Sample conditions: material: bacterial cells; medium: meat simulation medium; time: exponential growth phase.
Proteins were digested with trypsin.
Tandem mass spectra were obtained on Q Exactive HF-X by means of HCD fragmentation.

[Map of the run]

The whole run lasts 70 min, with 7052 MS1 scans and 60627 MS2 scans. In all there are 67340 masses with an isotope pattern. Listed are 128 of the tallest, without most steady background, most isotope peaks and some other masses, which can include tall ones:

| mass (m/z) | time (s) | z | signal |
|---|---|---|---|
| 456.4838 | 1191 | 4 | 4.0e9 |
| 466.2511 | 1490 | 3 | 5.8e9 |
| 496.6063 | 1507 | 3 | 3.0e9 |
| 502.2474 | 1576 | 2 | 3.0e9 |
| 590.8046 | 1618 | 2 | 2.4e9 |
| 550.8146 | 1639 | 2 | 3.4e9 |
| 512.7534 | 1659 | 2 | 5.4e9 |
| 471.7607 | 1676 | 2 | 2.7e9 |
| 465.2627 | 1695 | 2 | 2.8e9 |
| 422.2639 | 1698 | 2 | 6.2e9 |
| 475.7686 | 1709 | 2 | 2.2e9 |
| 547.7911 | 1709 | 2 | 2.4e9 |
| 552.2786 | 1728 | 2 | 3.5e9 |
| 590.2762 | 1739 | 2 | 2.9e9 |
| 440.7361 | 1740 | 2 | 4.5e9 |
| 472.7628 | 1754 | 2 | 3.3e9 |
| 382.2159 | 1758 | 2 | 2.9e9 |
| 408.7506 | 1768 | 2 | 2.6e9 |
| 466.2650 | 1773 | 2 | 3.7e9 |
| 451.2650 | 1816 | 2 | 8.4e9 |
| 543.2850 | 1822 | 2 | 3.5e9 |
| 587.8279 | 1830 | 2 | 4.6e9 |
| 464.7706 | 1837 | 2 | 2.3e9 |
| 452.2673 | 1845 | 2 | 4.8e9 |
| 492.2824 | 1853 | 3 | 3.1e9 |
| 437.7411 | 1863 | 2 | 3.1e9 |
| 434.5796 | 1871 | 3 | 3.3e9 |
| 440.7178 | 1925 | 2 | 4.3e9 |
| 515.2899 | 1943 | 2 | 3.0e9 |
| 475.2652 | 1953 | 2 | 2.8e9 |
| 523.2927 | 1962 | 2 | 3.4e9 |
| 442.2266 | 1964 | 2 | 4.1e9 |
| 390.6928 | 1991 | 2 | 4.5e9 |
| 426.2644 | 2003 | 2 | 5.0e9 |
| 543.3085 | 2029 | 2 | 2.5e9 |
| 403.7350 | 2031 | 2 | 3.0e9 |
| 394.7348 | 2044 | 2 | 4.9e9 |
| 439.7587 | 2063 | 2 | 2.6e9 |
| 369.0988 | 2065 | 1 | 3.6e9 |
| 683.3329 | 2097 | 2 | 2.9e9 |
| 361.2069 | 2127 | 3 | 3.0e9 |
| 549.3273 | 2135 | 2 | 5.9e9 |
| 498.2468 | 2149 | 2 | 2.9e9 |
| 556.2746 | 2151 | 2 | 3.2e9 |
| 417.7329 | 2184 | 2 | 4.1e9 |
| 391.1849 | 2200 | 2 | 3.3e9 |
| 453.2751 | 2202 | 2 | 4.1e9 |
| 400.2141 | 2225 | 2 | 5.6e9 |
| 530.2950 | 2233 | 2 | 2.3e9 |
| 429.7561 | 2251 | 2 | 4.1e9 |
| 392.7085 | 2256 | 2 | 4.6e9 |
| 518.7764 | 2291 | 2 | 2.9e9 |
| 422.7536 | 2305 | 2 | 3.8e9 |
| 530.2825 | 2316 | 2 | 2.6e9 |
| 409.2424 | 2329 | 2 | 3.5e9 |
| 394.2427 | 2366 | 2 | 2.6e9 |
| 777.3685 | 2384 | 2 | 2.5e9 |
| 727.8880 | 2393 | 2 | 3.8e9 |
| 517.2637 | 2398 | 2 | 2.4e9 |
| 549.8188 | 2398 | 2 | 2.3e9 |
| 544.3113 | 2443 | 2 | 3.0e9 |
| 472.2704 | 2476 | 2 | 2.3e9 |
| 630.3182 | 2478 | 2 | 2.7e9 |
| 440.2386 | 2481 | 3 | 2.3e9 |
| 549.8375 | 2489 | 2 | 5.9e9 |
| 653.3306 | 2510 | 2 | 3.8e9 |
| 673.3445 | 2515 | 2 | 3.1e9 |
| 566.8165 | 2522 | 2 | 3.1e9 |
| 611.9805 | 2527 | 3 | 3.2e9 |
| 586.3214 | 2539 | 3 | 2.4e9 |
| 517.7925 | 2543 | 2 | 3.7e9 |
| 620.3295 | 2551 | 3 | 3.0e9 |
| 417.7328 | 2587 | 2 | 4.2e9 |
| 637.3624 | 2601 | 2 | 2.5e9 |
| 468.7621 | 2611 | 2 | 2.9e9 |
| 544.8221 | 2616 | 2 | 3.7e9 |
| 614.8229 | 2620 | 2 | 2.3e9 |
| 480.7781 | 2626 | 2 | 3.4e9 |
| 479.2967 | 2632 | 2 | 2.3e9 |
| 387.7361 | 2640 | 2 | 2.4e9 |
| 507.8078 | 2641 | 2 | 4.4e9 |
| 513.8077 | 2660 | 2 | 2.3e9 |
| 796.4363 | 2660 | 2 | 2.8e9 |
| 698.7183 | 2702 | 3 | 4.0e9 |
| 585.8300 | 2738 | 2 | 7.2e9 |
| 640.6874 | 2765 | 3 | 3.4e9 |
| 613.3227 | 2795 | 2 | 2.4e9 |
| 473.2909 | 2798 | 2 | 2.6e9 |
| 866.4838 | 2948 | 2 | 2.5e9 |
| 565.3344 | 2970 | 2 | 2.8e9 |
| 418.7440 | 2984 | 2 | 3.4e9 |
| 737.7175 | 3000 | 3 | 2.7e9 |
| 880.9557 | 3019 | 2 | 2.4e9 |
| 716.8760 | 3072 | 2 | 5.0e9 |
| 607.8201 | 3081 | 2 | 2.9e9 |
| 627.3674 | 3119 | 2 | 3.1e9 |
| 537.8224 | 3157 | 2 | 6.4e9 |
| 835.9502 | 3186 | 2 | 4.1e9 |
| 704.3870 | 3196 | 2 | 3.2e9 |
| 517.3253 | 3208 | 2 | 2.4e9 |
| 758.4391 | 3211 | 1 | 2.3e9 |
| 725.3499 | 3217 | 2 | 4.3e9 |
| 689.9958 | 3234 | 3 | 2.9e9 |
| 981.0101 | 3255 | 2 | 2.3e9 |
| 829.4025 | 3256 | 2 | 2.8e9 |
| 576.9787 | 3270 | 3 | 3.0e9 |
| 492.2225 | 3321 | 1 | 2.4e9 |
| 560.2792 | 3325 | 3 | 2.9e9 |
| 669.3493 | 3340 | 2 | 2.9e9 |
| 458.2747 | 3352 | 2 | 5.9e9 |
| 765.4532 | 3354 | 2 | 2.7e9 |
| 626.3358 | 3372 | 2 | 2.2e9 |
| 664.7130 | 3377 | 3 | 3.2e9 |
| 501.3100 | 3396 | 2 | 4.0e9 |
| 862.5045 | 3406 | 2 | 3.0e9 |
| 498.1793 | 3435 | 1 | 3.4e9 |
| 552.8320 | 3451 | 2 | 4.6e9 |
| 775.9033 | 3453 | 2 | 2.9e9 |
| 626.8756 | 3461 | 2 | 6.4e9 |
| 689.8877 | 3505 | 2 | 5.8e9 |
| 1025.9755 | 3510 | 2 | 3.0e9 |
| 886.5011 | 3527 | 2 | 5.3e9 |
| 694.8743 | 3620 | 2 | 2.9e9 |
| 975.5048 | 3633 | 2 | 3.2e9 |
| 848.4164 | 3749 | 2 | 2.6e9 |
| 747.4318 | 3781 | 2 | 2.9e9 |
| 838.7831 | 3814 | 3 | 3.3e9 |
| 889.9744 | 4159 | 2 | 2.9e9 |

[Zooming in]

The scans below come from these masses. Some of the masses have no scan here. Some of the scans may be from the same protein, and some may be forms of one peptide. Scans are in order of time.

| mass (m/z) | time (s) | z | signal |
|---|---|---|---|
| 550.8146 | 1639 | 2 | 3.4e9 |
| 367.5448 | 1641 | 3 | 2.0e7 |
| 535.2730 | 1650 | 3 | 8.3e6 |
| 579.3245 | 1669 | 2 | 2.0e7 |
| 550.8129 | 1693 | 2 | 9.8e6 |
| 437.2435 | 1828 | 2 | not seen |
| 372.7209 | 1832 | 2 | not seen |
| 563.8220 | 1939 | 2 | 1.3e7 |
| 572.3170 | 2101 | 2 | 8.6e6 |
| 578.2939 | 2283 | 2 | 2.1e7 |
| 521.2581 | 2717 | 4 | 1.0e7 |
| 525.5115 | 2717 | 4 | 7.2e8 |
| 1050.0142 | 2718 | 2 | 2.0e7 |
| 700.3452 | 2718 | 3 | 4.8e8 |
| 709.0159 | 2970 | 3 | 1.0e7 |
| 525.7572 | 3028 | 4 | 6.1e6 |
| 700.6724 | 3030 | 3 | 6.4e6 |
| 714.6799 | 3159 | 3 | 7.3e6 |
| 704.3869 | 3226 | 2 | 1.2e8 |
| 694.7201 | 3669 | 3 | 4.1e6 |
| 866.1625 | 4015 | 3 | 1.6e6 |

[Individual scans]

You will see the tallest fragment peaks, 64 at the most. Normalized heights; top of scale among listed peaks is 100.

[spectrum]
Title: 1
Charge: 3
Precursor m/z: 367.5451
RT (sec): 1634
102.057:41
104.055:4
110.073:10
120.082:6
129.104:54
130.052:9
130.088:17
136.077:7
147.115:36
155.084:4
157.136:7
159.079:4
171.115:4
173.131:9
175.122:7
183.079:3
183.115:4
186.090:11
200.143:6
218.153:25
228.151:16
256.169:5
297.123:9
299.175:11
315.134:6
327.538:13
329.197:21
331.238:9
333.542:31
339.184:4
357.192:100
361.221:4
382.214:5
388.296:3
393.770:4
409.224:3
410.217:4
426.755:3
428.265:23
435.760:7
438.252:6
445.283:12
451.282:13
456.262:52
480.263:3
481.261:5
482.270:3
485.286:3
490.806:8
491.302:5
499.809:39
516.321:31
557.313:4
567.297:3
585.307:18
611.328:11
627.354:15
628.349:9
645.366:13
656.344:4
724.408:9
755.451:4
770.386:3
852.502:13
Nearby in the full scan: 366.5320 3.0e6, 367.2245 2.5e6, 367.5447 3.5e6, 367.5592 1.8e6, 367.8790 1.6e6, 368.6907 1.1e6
ID: RAEVEANLAK
Match probability: 99%
From: Universal stress protein (KII88_02710, A0AB35FY81)
What each peak is:
- 102.057: immonium E
- 129.104: y1-18
- 130.088: y1-17
- 147.115: y1
- 186.090: int AN
- 200.143: y2-18
- 218.153: y2
- 228.151: b2
- 297.123: int EAN-18
- 299.175: int ANL
- 315.134: int EAN
- 329.197: a3
- 331.238: y3
- 339.184: b3-18
- 357.192: b3
- 428.265: a4
- 438.252: b4-18
- 445.283: y4
- 456.262: b4
- 516.321: y5
- 557.313: a5
- 567.297: b5-18
- 585.307: b5
- 627.354: y6-18
- 628.349: a6
- 645.366: y6
- 656.344: b6
- 770.386: b7

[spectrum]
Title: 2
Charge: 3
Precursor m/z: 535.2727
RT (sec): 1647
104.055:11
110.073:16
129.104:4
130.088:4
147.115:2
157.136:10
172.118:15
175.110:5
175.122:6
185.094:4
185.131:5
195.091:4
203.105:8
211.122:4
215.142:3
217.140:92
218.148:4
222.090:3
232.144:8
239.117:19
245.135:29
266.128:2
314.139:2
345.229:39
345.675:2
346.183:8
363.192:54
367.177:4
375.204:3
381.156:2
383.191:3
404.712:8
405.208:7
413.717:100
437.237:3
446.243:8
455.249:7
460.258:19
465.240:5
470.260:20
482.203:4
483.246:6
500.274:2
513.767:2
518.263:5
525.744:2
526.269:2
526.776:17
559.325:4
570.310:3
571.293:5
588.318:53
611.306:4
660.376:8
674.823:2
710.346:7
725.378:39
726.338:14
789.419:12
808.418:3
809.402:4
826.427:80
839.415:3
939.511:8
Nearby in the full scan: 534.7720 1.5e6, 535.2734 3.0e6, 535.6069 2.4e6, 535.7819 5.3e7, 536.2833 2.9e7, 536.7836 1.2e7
ID: ALANAIHQAHEDDAK
Match probability: 45%
From: Universal stress protein (KII88_02710, A0AB35FY81), if the peptide is right
What each peak is:
- 110.073: immonium H
- 129.104: y1-18
- 130.088: y1-17
- 147.115: y1
- 157.136: a2
- 185.131: b2
- 437.237: b9-17(2+)
- 525.744: y9(2+)
- 674.823: y12(2+)
- 710.346: y13(2+)

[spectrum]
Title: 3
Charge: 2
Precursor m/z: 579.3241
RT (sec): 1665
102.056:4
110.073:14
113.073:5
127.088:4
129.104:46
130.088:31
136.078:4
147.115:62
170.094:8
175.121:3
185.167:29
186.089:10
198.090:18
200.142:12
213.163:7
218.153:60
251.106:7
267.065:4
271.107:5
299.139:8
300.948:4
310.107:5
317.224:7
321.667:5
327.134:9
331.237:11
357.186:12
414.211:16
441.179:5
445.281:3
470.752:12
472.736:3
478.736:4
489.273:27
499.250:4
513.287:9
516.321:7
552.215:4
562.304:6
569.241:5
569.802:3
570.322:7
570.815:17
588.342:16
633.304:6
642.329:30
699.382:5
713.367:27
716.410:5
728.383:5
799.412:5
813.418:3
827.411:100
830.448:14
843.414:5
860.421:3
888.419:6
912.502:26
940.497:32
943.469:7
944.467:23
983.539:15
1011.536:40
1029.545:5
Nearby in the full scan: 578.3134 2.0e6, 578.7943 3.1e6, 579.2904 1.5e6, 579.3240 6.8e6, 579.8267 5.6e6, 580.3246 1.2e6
ID: (cam)-RAEVEANLAK
Match probability: 30%
Could also be: RAE(cam)VEANLAK (20%)
From: Universal stress protein (KII88_02710, A0AB35FY81), if the peptide is right
What each peak is, assuming the first:
- 102.056: immonium E
- 129.104: y1-18
- 130.088: y1-17
- 147.115: y1
- 186.089: int AN
- 200.142: y2-18
- 218.153: y2
- 321.667: b5(2+)
- 331.237: y3
- 357.186: b6(2+)
- 414.211: b3
- 445.281: y4
- 470.752: b8(2+)
- 513.287: b4
- 516.321: y5
- 570.322: precursor-18(2+)
- 570.815: precursor-17(2+)
- 642.329: b5
- 713.367: b6
- 799.412: a7
- 827.411: b7
- 912.502: a8
- 940.497: b8
- 983.539: a9
- 1011.536: b9

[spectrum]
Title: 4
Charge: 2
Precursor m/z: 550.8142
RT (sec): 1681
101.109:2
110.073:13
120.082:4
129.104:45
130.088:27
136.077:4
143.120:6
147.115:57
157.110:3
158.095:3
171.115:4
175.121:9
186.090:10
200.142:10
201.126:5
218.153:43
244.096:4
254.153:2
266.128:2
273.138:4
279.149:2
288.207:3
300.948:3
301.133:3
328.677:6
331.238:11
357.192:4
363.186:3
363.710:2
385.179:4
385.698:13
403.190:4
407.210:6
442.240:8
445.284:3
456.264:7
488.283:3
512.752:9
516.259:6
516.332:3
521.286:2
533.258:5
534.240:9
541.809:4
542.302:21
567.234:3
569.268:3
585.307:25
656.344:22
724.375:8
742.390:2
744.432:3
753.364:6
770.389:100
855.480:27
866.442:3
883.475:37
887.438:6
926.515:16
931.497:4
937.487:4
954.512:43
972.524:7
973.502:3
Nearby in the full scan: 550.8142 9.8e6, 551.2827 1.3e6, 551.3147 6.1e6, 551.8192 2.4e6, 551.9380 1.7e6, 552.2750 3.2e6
Same neutral mass as scan 1, at another charge. The peaks in common include scan 1's b4, b5, b6, b7, y1, y2, y3 and y4.
ID: RAEVEANLAK
Match probability: 99%
From: Universal stress protein (KII88_02710, A0AB35FY81)
What each peak is:
- 101.109: immonium K
- 129.104: y1-18
- 130.088: y1-17
- 147.115: y1
- 158.095: int AN-28
- 186.090: int AN
- 200.142: y2-18
- 201.126: y2-17
- 218.153: y2
- 328.677: b6(2+)
- 331.238: y3
- 357.192: b3
- 385.698: b7(2+)
- 442.240: b8(2+)
- 445.284: y4
- 456.264: b4
- 541.809: precursor-18(2+)
- 542.302: precursor-17(2+)
- 585.307: b5
- 656.344: b6
- 742.390: a7
- 744.432: y7
- 753.364: b7-17
- 770.389: b7
- 855.480: a8
- 866.442: b8-17
- 883.475: b8
- 926.515: a9
- 937.487: b9-17
- 954.512: b9

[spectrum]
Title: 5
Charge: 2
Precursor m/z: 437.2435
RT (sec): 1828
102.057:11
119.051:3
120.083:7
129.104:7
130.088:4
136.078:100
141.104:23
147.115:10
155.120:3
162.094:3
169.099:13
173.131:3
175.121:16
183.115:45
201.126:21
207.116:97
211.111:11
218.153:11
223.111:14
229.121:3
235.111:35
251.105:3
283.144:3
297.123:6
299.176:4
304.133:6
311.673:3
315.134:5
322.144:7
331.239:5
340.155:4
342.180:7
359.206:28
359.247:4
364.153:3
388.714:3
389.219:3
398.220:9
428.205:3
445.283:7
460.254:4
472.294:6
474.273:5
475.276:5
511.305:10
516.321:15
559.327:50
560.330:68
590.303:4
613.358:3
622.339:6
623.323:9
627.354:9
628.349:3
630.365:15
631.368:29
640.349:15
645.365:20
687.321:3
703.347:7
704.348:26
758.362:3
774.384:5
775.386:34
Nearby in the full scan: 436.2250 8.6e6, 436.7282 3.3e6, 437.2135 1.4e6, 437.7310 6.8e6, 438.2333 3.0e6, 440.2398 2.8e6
Compared with scan 1, the neutral mass is about 227.14 Da lighter. The peaks in common include scan 1's y1, y2, y3, y4, y5 and y6. Shifted by that mass: scan 1's b4 to 229.121 (b2 here).
ID: EVEANLAK
Match probability: 90%
From: Universal stress protein (KII88_02710, A0AB35FY81)
What each peak is:
- 102.057: a1
- 129.104: y1-18
- 130.088: y1-17
- 147.115: y1
- 201.126: a2
- 211.111: b2-18
- 218.153: y2
- 229.121: b2
- 331.239: y3
- 340.155: b3-18
- 445.283: y4
- 516.321: y5
- 627.354: y6-18
- 645.365: y6

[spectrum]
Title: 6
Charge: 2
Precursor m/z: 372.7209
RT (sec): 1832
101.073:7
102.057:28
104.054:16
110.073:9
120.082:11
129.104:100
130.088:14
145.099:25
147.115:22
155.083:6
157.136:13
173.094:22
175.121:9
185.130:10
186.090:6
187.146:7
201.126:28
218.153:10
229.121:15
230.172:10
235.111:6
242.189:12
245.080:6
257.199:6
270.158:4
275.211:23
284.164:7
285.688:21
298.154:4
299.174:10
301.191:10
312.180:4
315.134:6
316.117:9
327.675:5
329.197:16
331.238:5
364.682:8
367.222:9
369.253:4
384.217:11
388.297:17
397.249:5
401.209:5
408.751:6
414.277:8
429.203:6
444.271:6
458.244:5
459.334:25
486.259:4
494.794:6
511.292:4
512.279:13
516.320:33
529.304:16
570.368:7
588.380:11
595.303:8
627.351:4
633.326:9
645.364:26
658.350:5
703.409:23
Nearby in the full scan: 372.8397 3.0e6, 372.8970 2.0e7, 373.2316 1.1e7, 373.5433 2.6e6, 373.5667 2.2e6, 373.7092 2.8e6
Compared with scan 5, the neutral mass is about 129.05 Da lighter. Shared peaks include scan 5's y1, y2, y3, y5 and y6.
ID: VEANLAK
Match probability: 98%
From: Universal stress protein (KII88_02710, A0AB35FY81)
What each peak is:
- 102.057: immonium E
- 129.104: y1-18
- 130.088: y1-17
- 147.115: y1
- 201.126: a2
- 218.153: y2
- 229.121: b2
- 331.238: y3
- 516.320: y5
- 627.351: y6-18
- 645.364: y6

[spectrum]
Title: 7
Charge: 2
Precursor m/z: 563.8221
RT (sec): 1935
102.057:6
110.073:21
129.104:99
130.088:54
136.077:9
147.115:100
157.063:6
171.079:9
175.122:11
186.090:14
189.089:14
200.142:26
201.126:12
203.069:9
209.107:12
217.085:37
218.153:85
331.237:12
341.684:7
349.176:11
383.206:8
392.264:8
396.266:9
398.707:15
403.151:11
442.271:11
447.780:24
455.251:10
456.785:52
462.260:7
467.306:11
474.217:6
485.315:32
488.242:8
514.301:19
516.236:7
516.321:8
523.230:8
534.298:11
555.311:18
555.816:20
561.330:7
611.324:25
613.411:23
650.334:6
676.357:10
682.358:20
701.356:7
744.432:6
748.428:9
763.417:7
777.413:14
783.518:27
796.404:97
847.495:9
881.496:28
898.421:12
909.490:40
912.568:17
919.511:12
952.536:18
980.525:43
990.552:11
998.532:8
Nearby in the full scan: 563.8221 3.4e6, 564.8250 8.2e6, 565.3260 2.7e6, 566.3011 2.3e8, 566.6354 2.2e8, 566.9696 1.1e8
Compared with scan 4, this peptide measures about 26.02 Da heavier. Recurring here: scan 4's y1, y2, y3 and y7. Shifted by that mass, divided by the ion's charge: that scan's b3 to 383.206, b5 to 611.324, b6 to 682.358, b6(2+) to 341.684, b7 to 796.404.
ID: (+26)-RAEVEANLAK
Match probability: 70%
From: Universal stress protein (KII88_02710, A0AB35FY81), if the peptide is right
What each peak is:
- 102.057: immonium E
- 129.104: y1-18
- 130.088: y1-17
- 147.115: y1
- 186.090: int AN
- 200.142: y2-18
- 201.126: y2-17
- 218.153: y2
- 331.237: y3
- 341.684: b6(2+)
- 383.206: b3
- 398.707: b7(2+)
- 455.251: b8(2+)
- 516.321: y5
- 555.311: precursor-17(2+)
- 555.816: precursor-17(2+) isotope
- 611.324: b5
- 682.358: b6
- 744.432: y7
- 796.404: b7
- 881.496: a8
- 909.490: b8
- 952.536: a9
- 980.525: b9

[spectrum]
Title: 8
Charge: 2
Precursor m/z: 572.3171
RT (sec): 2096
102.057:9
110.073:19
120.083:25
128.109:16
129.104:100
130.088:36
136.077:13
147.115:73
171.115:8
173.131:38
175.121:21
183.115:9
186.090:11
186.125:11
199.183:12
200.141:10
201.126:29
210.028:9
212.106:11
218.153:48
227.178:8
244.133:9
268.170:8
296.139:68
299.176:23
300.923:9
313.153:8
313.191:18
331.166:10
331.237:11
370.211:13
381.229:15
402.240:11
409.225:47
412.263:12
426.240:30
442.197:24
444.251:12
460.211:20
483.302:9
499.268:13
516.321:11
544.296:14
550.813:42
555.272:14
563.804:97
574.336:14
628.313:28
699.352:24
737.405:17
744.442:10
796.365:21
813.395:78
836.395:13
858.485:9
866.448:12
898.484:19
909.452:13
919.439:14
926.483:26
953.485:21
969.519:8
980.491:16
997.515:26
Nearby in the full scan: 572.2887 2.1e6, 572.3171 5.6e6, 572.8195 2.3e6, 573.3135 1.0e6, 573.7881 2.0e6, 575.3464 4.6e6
Compared with scan 4, the neutral mass is about 43.01 Da heavier. Shared peaks include that scan's y1, y2 and y3. Shifted by that mass: that scan's b4 to 499.268, b5 to 628.313, b6 to 699.352, b7 to 813.395, b8 to 926.483.
ID: (carb)-RAEVEANLAK
Match probability: 70%
From: Universal stress protein (KII88_02710, A0AB35FY81), if the peptide is right
What each peak is:
- 102.057: immonium E
- 129.104: y1-18
- 130.088: y1-17
- 147.115: y1
- 200.141: y2-18
- 201.126: y2-17
- 218.153: y2
- 299.176: int ANL
- 331.237: y3
- 370.211: int ANLA
- 499.268: b4
- 516.321: y5
- 563.804: precursor-17(2+)
- 628.313: b5
- 699.352: b6
- 796.365: b7-17
- 813.395: b7
- 898.484: a8
- 909.452: b8-17
- 926.483: b8
- 969.519: a9
- 980.491: b9-17
- 997.515: b9

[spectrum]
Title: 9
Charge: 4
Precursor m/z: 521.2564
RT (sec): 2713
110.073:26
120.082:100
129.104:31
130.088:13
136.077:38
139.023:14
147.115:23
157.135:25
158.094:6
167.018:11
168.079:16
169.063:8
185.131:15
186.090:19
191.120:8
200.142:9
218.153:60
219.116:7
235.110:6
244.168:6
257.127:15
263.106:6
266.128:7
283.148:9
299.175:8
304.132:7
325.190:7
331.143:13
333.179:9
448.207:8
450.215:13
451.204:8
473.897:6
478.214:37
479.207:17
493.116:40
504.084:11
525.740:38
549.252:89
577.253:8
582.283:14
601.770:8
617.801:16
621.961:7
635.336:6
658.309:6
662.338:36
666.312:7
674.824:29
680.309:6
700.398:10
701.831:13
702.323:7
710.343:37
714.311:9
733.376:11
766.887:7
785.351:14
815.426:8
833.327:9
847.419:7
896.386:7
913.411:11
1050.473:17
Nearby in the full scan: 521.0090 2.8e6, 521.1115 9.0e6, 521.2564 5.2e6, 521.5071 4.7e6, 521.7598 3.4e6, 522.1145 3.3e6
ID: (pyro)-QGYFALANAIHQAHEDDAK
Match probability: 99%
From: Universal stress protein (KII88_02710, A0AB35FY81)
What each peak is:
- 110.073: immonium H
- 120.082: immonium F
- 129.104: y1-18
- 130.088: y1-17
- 136.077: immonium Y
- 147.115: y1
- 157.135: int AL-28
- 158.094: int AN-28
- 169.063: b2
- 185.131: int AL
- 186.090: int AN
- 191.120: int FA-28
- 200.142: y2-18
- 218.153: y2
- 219.116: int FA
- 257.127: int ANA
- 266.128: int HQ
- 299.175: int LAN
- 304.132: a3
- 333.179: y3
- 448.207: y4
- 450.215: y12(3+)
- 473.897: y13(3+)
- 525.740: y9(2+)
- 577.253: y5
- 582.283: y10(2+)
- 617.801: y11(2+)
- 666.312: y12-17(2+)
- 674.824: y12(2+)
- 701.831: y13-17(2+)
- 710.343: y13(2+)
- 714.311: y6
- 766.887: y14(2+)
- 785.351: y7
- 896.386: y8-17
- 913.411: y8
- 1050.473: y9

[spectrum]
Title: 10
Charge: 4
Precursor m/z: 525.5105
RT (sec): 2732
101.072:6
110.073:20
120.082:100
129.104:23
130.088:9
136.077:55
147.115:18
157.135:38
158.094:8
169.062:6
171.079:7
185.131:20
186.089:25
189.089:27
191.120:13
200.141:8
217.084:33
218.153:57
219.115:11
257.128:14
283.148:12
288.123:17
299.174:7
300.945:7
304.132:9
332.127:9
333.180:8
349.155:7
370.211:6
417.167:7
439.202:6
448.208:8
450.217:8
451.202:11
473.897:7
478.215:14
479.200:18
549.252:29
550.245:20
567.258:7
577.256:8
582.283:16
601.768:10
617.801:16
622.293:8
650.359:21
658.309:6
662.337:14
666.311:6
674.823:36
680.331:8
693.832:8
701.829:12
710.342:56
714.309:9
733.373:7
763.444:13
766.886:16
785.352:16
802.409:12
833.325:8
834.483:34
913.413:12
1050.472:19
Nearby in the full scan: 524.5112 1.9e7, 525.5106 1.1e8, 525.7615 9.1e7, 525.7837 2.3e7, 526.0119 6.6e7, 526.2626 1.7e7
Compared with scan 9, the neutral mass is about 17.02 Da heavier. Shared peaks include scan 9's y9, y10(2+), y11(2+), y12(2+), y12(3+), y13(2+), y13(3+) and y14(2+).
ID: QGYFALANAIHQAHEDDAK
Match probability: 99%
From: Universal stress protein (KII88_02710, A0AB35FY81)
What each peak is:
- 101.072: a1
- 110.073: immonium H
- 120.082: immonium F
- 129.104: y1-18
- 130.088: y1-17
- 136.077: immonium Y
- 147.115: y1
- 157.135: int AL-28
- 158.094: a2
- 169.062: b2-17
- 185.131: int AL
- 186.089: b2
- 191.120: int FA-28
- 200.141: y2-18
- 218.153: y2
- 219.115: int FA
- 257.128: int ANA
- 299.174: int LAN
- 332.127: b3-17
- 333.180: y3
- 349.155: b3
- 370.211: int ALAN
- 439.202: int GYFA
- 448.208: y4
- 450.217: y12(3+)
- 473.897: y13(3+)
- 478.215: b4-18
- 479.200: b4-17
- 549.252: b5-18
- 567.258: b5
- 577.256: y5
- 582.283: y10(2+)
- 617.801: y11(2+)
- 662.337: b6-18
- 666.311: y12-17(2+)
- 674.823: y12(2+)
- 701.829: y13-17(2+)
- 710.342: y13(2+)
- 714.309: y6
- 733.373: b7-18
- 766.886: y14(2+)
- 785.352: y7
- 802.409: y15(2+)
- 913.413: y8
- 1050.472: y9

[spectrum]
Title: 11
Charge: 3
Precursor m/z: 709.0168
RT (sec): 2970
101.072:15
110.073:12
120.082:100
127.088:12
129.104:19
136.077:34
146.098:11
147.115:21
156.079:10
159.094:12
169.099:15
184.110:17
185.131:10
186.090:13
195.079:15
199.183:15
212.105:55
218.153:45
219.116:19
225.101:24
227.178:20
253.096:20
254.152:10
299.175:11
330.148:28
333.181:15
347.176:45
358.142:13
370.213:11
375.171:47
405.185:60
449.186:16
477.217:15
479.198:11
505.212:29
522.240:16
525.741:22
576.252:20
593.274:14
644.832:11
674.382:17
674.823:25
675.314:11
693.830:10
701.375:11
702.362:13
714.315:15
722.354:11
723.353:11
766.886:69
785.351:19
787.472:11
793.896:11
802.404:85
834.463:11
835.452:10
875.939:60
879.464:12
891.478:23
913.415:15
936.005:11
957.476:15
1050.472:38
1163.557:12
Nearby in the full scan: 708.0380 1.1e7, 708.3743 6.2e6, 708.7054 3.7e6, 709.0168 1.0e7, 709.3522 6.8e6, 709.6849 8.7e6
Compared with scan 10, this peptide measures about 26.02 Da heavier. The peaks in common include scan 10's y3, y6, y7, y8, y9, y12(2+), y14(2+) and y15(2+). Moved by the same mass: scan 10's b2 to 212.105, b3 to 375.171, b5 to 593.274.
ID: (+26)-QGYFALANAIHQAHEDDAK
Match probability: 80%
From: Universal stress protein (KII88_02710, A0AB35FY81), if the peptide is right
What each peak is:
- 101.072: immonium Q
- 110.073: immonium H
- 120.082: immonium F
- 127.088: a1
- 129.104: y1-18
- 136.077: immonium Y
- 147.115: y1
- 184.110: a2
- 185.131: int AL
- 186.090: int AN
- 195.079: b2-17
- 212.105: b2
- 218.153: y2
- 219.116: int FA
- 299.175: int LAN
- 333.181: y3
- 347.176: a3
- 358.142: b3-17
- 370.213: int ALAN
- 375.171: b3
- 505.212: b4-17
- 522.240: b4
- 525.741: y9(2+)
- 576.252: b5-17
- 593.274: b5
- 674.823: y12(2+)
- 714.315: y6
- 766.886: y14(2+)
- 785.351: y7
- 793.896: y15-17(2+)
- 802.404: y15(2+)
- 875.939: y16(2+)
- 913.415: y8
- 957.476: y17(2+)
- 1050.472: y9
- 1163.557: y10

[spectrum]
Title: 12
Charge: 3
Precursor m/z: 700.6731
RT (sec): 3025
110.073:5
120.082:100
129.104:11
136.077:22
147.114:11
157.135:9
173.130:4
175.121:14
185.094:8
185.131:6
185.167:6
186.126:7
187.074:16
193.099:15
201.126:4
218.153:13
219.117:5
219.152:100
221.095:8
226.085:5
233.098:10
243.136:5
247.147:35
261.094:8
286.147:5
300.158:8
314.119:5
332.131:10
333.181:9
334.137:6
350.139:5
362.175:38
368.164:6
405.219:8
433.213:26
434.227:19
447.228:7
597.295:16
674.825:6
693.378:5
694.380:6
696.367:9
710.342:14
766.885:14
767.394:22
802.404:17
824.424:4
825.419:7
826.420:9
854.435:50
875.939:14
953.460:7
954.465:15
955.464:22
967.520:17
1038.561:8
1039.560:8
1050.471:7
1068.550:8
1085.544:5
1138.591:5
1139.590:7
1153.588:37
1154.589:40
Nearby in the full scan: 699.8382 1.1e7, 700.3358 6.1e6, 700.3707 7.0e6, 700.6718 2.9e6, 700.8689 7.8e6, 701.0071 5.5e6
Against scan 10, this peptide measures about 0.98 Da heavier. Shared peaks include that scan's y1, y2, y3, y9, y12(2+), y13(2+), y14(2+) and y15(2+). Moved by the same mass: scan 10's b2 to 187.074, b3 to 350.139.
ID: Q(deam)GYFALANAIHQAHEDDAK
Match probability: 99%
From: Universal stress protein (KII88_02710, A0AB35FY81)
What each peak is:
- 110.073: immonium H
- 120.082: immonium F
- 129.104: y1-18
- 136.077: immonium Y
- 147.114: y1
- 187.074: b2
- 201.126: y2-17
- 218.153: y2
- 332.131: b3-18
- 333.181: y3
- 350.139: b3
- 368.164: int GYF
- 674.825: y12(2+)
- 710.342: y13(2+)
- 766.885: y14(2+)
- 767.394: y14(2+) isotope
- 802.404: y15(2+)
- 875.939: y16(2+)
- 1050.471: y9

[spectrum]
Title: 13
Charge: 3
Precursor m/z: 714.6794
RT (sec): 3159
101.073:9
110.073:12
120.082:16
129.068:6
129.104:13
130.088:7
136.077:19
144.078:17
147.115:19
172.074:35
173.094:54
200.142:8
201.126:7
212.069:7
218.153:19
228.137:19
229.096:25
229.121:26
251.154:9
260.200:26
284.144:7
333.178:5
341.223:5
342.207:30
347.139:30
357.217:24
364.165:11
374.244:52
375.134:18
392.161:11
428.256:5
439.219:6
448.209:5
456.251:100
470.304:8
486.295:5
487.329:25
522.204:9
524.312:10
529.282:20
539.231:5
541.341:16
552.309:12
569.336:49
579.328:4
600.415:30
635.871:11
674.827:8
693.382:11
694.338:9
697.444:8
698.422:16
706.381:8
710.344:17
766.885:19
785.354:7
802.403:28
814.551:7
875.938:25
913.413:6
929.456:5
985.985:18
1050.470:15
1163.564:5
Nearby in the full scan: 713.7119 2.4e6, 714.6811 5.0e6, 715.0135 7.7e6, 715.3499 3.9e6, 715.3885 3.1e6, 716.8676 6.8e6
Compared with scan 10, the neutral mass is about 43.00 Da heavier. Recurring here: scan 10's y4, y7, y8, y9, y12(2+), y13(2+), y14(2+) and y15(2+). Moved by the same mass: scan 10's b2 to 229.096, b3 to 392.161.
ID: (carb)-QGYFALANAIHQAHEDDAK
Match probability: 85%
From: Universal stress protein (KII88_02710, A0AB35FY81)
What each peak is:
- 101.073: immonium Q
- 110.073: immonium H
- 120.082: immonium F
- 129.104: y1-18
- 130.088: y1-17
- 136.077: immonium Y
- 144.078: a1
- 147.115: y1
- 172.074: b1
- 200.142: y2-18
- 201.126: y2-17
- 212.069: b2-17
- 218.153: y2
- 229.096: b2
- 333.178: y3
- 364.165: a3
- 375.134: b3-17
- 392.161: b3
- 448.209: y4
- 522.204: b4-17
- 539.231: b4
- 674.827: y12(2+)
- 710.344: y13(2+)
- 766.885: y14(2+)
- 785.354: y7
- 802.403: y15(2+)
- 875.938: y16(2+)
- 913.413: y8
- 985.985: y18(2+)
- 1050.470: y9
- 1163.564: y10

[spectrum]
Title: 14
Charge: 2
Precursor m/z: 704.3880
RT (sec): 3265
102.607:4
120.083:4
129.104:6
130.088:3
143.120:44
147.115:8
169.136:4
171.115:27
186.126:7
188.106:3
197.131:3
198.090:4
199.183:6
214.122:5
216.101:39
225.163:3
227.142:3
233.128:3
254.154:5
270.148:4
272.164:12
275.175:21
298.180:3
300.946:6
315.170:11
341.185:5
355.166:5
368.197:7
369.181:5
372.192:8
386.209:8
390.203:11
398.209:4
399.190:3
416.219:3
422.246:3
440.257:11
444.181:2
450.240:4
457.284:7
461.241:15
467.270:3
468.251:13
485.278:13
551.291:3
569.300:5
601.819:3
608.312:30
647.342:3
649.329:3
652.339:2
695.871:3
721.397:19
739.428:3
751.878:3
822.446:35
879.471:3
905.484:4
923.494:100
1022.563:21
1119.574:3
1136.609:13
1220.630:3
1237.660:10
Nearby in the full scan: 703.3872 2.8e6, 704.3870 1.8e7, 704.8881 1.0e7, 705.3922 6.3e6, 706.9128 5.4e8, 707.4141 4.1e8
ID: GITNVTTIFADGAK
Match probability: 99%
From: Universal stress protein (KII88_02710, A0AB35FY81)
What each peak is:
- 120.083: immonium F
- 129.104: y1-18
- 130.088: y1-17
- 143.120: a2
- 147.115: y1
- 171.115: b2
- 186.126: int NV-28
- 188.106: int TN-28
- 198.090: int TN-18
- 214.122: int NV
- 216.101: int TN
- 254.154: b3-18
- 272.164: b3
- 275.175: y3
- 315.170: int TNV
- 368.197: b4-18
- 369.181: b4-17
- 372.192: y4-18
- 386.209: b4
- 390.203: y4
- 416.219: int TNVT
- 457.284: a5
- 461.241: y5
- 467.270: b5-18
- 468.251: b5-17
- 485.278: b5
- 569.300: b6-17
- 608.312: y6
- 695.871: precursor-17(2+)
- 721.397: y7
- 822.446: y8
- 905.484: y9-18
- 923.494: y9
- 1022.563: y10
- 1119.574: y11-17
- 1136.609: y11
- 1220.630: y12-17
- 1237.660: y12

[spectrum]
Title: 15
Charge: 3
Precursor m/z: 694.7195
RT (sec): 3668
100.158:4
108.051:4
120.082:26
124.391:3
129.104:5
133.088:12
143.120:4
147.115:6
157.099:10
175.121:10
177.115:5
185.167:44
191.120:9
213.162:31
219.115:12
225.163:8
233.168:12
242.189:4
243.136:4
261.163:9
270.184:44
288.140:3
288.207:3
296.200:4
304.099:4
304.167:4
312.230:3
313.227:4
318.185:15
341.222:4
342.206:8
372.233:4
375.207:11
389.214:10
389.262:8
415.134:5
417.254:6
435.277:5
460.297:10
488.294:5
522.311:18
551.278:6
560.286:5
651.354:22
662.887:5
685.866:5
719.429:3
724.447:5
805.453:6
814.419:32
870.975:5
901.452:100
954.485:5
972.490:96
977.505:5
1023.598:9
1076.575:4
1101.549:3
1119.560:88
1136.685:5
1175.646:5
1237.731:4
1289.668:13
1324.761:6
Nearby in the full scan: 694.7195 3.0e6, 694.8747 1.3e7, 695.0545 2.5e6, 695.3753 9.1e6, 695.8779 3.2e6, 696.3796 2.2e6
ID: VLEMGDLSTIDALHLDVIK
Match probability: 99%
From: Universal stress protein (KII88_02710, A0AB35FY81)
What each peak is:
- 129.104: y1-18
- 147.115: y1
- 185.167: a2
- 213.162: b2
- 242.189: y2-18
- 342.206: b3
- 662.887: y12(2+)
- 719.429: y13(2+)
- 724.447: y6
- 805.453: y15(2+)
- 870.975: y16(2+)
- 1023.598: y9
- 1136.685: y10
- 1237.731: y11
- 1324.761: y12

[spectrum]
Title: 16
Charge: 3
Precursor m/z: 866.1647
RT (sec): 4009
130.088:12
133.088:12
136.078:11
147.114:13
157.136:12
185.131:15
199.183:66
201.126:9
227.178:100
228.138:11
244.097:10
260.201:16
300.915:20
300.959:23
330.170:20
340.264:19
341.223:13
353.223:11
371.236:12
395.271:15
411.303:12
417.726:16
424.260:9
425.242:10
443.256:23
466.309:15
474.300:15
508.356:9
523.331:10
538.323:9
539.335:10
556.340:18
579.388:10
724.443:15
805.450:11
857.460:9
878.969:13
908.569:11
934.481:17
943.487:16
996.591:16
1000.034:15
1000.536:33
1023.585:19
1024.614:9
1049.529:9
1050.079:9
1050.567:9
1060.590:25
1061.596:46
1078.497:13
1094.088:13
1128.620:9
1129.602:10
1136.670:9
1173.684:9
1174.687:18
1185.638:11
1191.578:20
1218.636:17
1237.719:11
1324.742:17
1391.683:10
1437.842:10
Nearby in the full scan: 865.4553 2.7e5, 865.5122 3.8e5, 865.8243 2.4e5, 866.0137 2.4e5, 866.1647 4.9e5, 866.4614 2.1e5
ID: LIIASVLEM(ox)GDLSTIDALHLDVIK selected as M+1
Match probability: 99%
From: Universal stress protein (KII88_02710, A0AB35FY81)
What each peak is:
- 130.088: y1-17
- 147.114: y1
- 157.136: int IA-28
- 185.131: int IA
- 199.183: a2
- 201.126: int LS
- 227.178: b2
- 260.201: y2
- 330.170: int TID
- 340.264: b3
- 411.303: b4
- 474.300: y4
- 579.388: b6-18
- 724.443: y6
- 805.450: y15(2+)
- 878.969: y16(2+)
- 908.569: y8
- 934.481: y17-18(2+)
- 943.487: y17(2+)
- 1000.034: y18(2+)
- 1000.536: y18(2+) isotope
- 1023.585: y9
- 1061.596: b20(2+)
- 1128.620: y21(2+)
- 1136.670: y10
- 1237.719: y11
- 1324.742: y12
- 1437.842: y13

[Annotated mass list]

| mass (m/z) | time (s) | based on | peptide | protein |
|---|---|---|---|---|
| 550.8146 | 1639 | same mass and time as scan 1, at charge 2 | RAEVEANLAK | Universal stress protein (A0AB35FY81) |
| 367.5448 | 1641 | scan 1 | RAEVEANLAK | Universal stress protein (A0AB35FY81) |
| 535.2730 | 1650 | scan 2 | ALANAIHQAHEDDAK (only a guess) | Universal stress protein (A0AB35FY81), if the peptide is right |
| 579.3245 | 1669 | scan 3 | (cam)-RAEVEANLAK (only a guess) | Universal stress protein (A0AB35FY81), if the peptide is right |
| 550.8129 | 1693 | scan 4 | RAEVEANLAK | Universal stress protein (A0AB35FY81) |
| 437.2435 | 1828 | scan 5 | EVEANLAK | Universal stress protein (A0AB35FY81) |
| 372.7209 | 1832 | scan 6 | VEANLAK | Universal stress protein (A0AB35FY81) |
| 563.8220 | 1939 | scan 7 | (+26)-RAEVEANLAK (uncertain) | Universal stress protein (A0AB35FY81), if the peptide is right |
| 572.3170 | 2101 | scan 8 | (carb)-RAEVEANLAK (uncertain) | Universal stress protein (A0AB35FY81), if the peptide is right |
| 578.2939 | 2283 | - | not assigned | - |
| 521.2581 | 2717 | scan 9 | (pyro)-QGYFALANAIHQAHEDDAK | Universal stress protein (A0AB35FY81) |
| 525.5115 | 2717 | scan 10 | QGYFALANAIHQAHEDDAK | Universal stress protein (A0AB35FY81) |
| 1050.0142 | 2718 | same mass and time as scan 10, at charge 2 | QGYFALANAIHQAHEDDAK | Universal stress protein (A0AB35FY81) |
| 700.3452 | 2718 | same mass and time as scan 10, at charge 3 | QGYFALANAIHQAHEDDAK | Universal stress protein (A0AB35FY81) |
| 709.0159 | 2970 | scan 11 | (+26)-QGYFALANAIHQAHEDDAK (uncertain) | Universal stress protein (A0AB35FY81), if the peptide is right |
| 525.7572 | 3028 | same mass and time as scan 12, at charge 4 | Q(deam)GYFALANAIHQAHEDDAK | Universal stress protein (A0AB35FY81) |
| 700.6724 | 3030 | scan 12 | Q(deam)GYFALANAIHQAHEDDAK | Universal stress protein (A0AB35FY81) |
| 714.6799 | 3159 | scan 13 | (carb)-QGYFALANAIHQAHEDDAK | Universal stress protein (A0AB35FY81) |
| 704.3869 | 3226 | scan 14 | GITNVTTIFADGAK | Universal stress protein (A0AB35FY81) |
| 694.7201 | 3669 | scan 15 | VLEMGDLSTIDALHLDVIK | Universal stress protein (A0AB35FY81) |
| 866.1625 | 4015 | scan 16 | LIIASVLEM(ox)GDLSTIDALHLDVIK selected as M+1 | Universal stress protein (A0AB35FY81) |

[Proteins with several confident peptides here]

- Scans 1, 4, 5, 6, 9, 10, 12, 13, 14, 15 and 16: 7 peptides of Universal stress protein (KII88_02710, A0AB35FY81). These scans cover residues 25-67, 70-79 and 88-101 of its 155 residues. Scans 2, 3, 7, 8 and 11 may belong here too.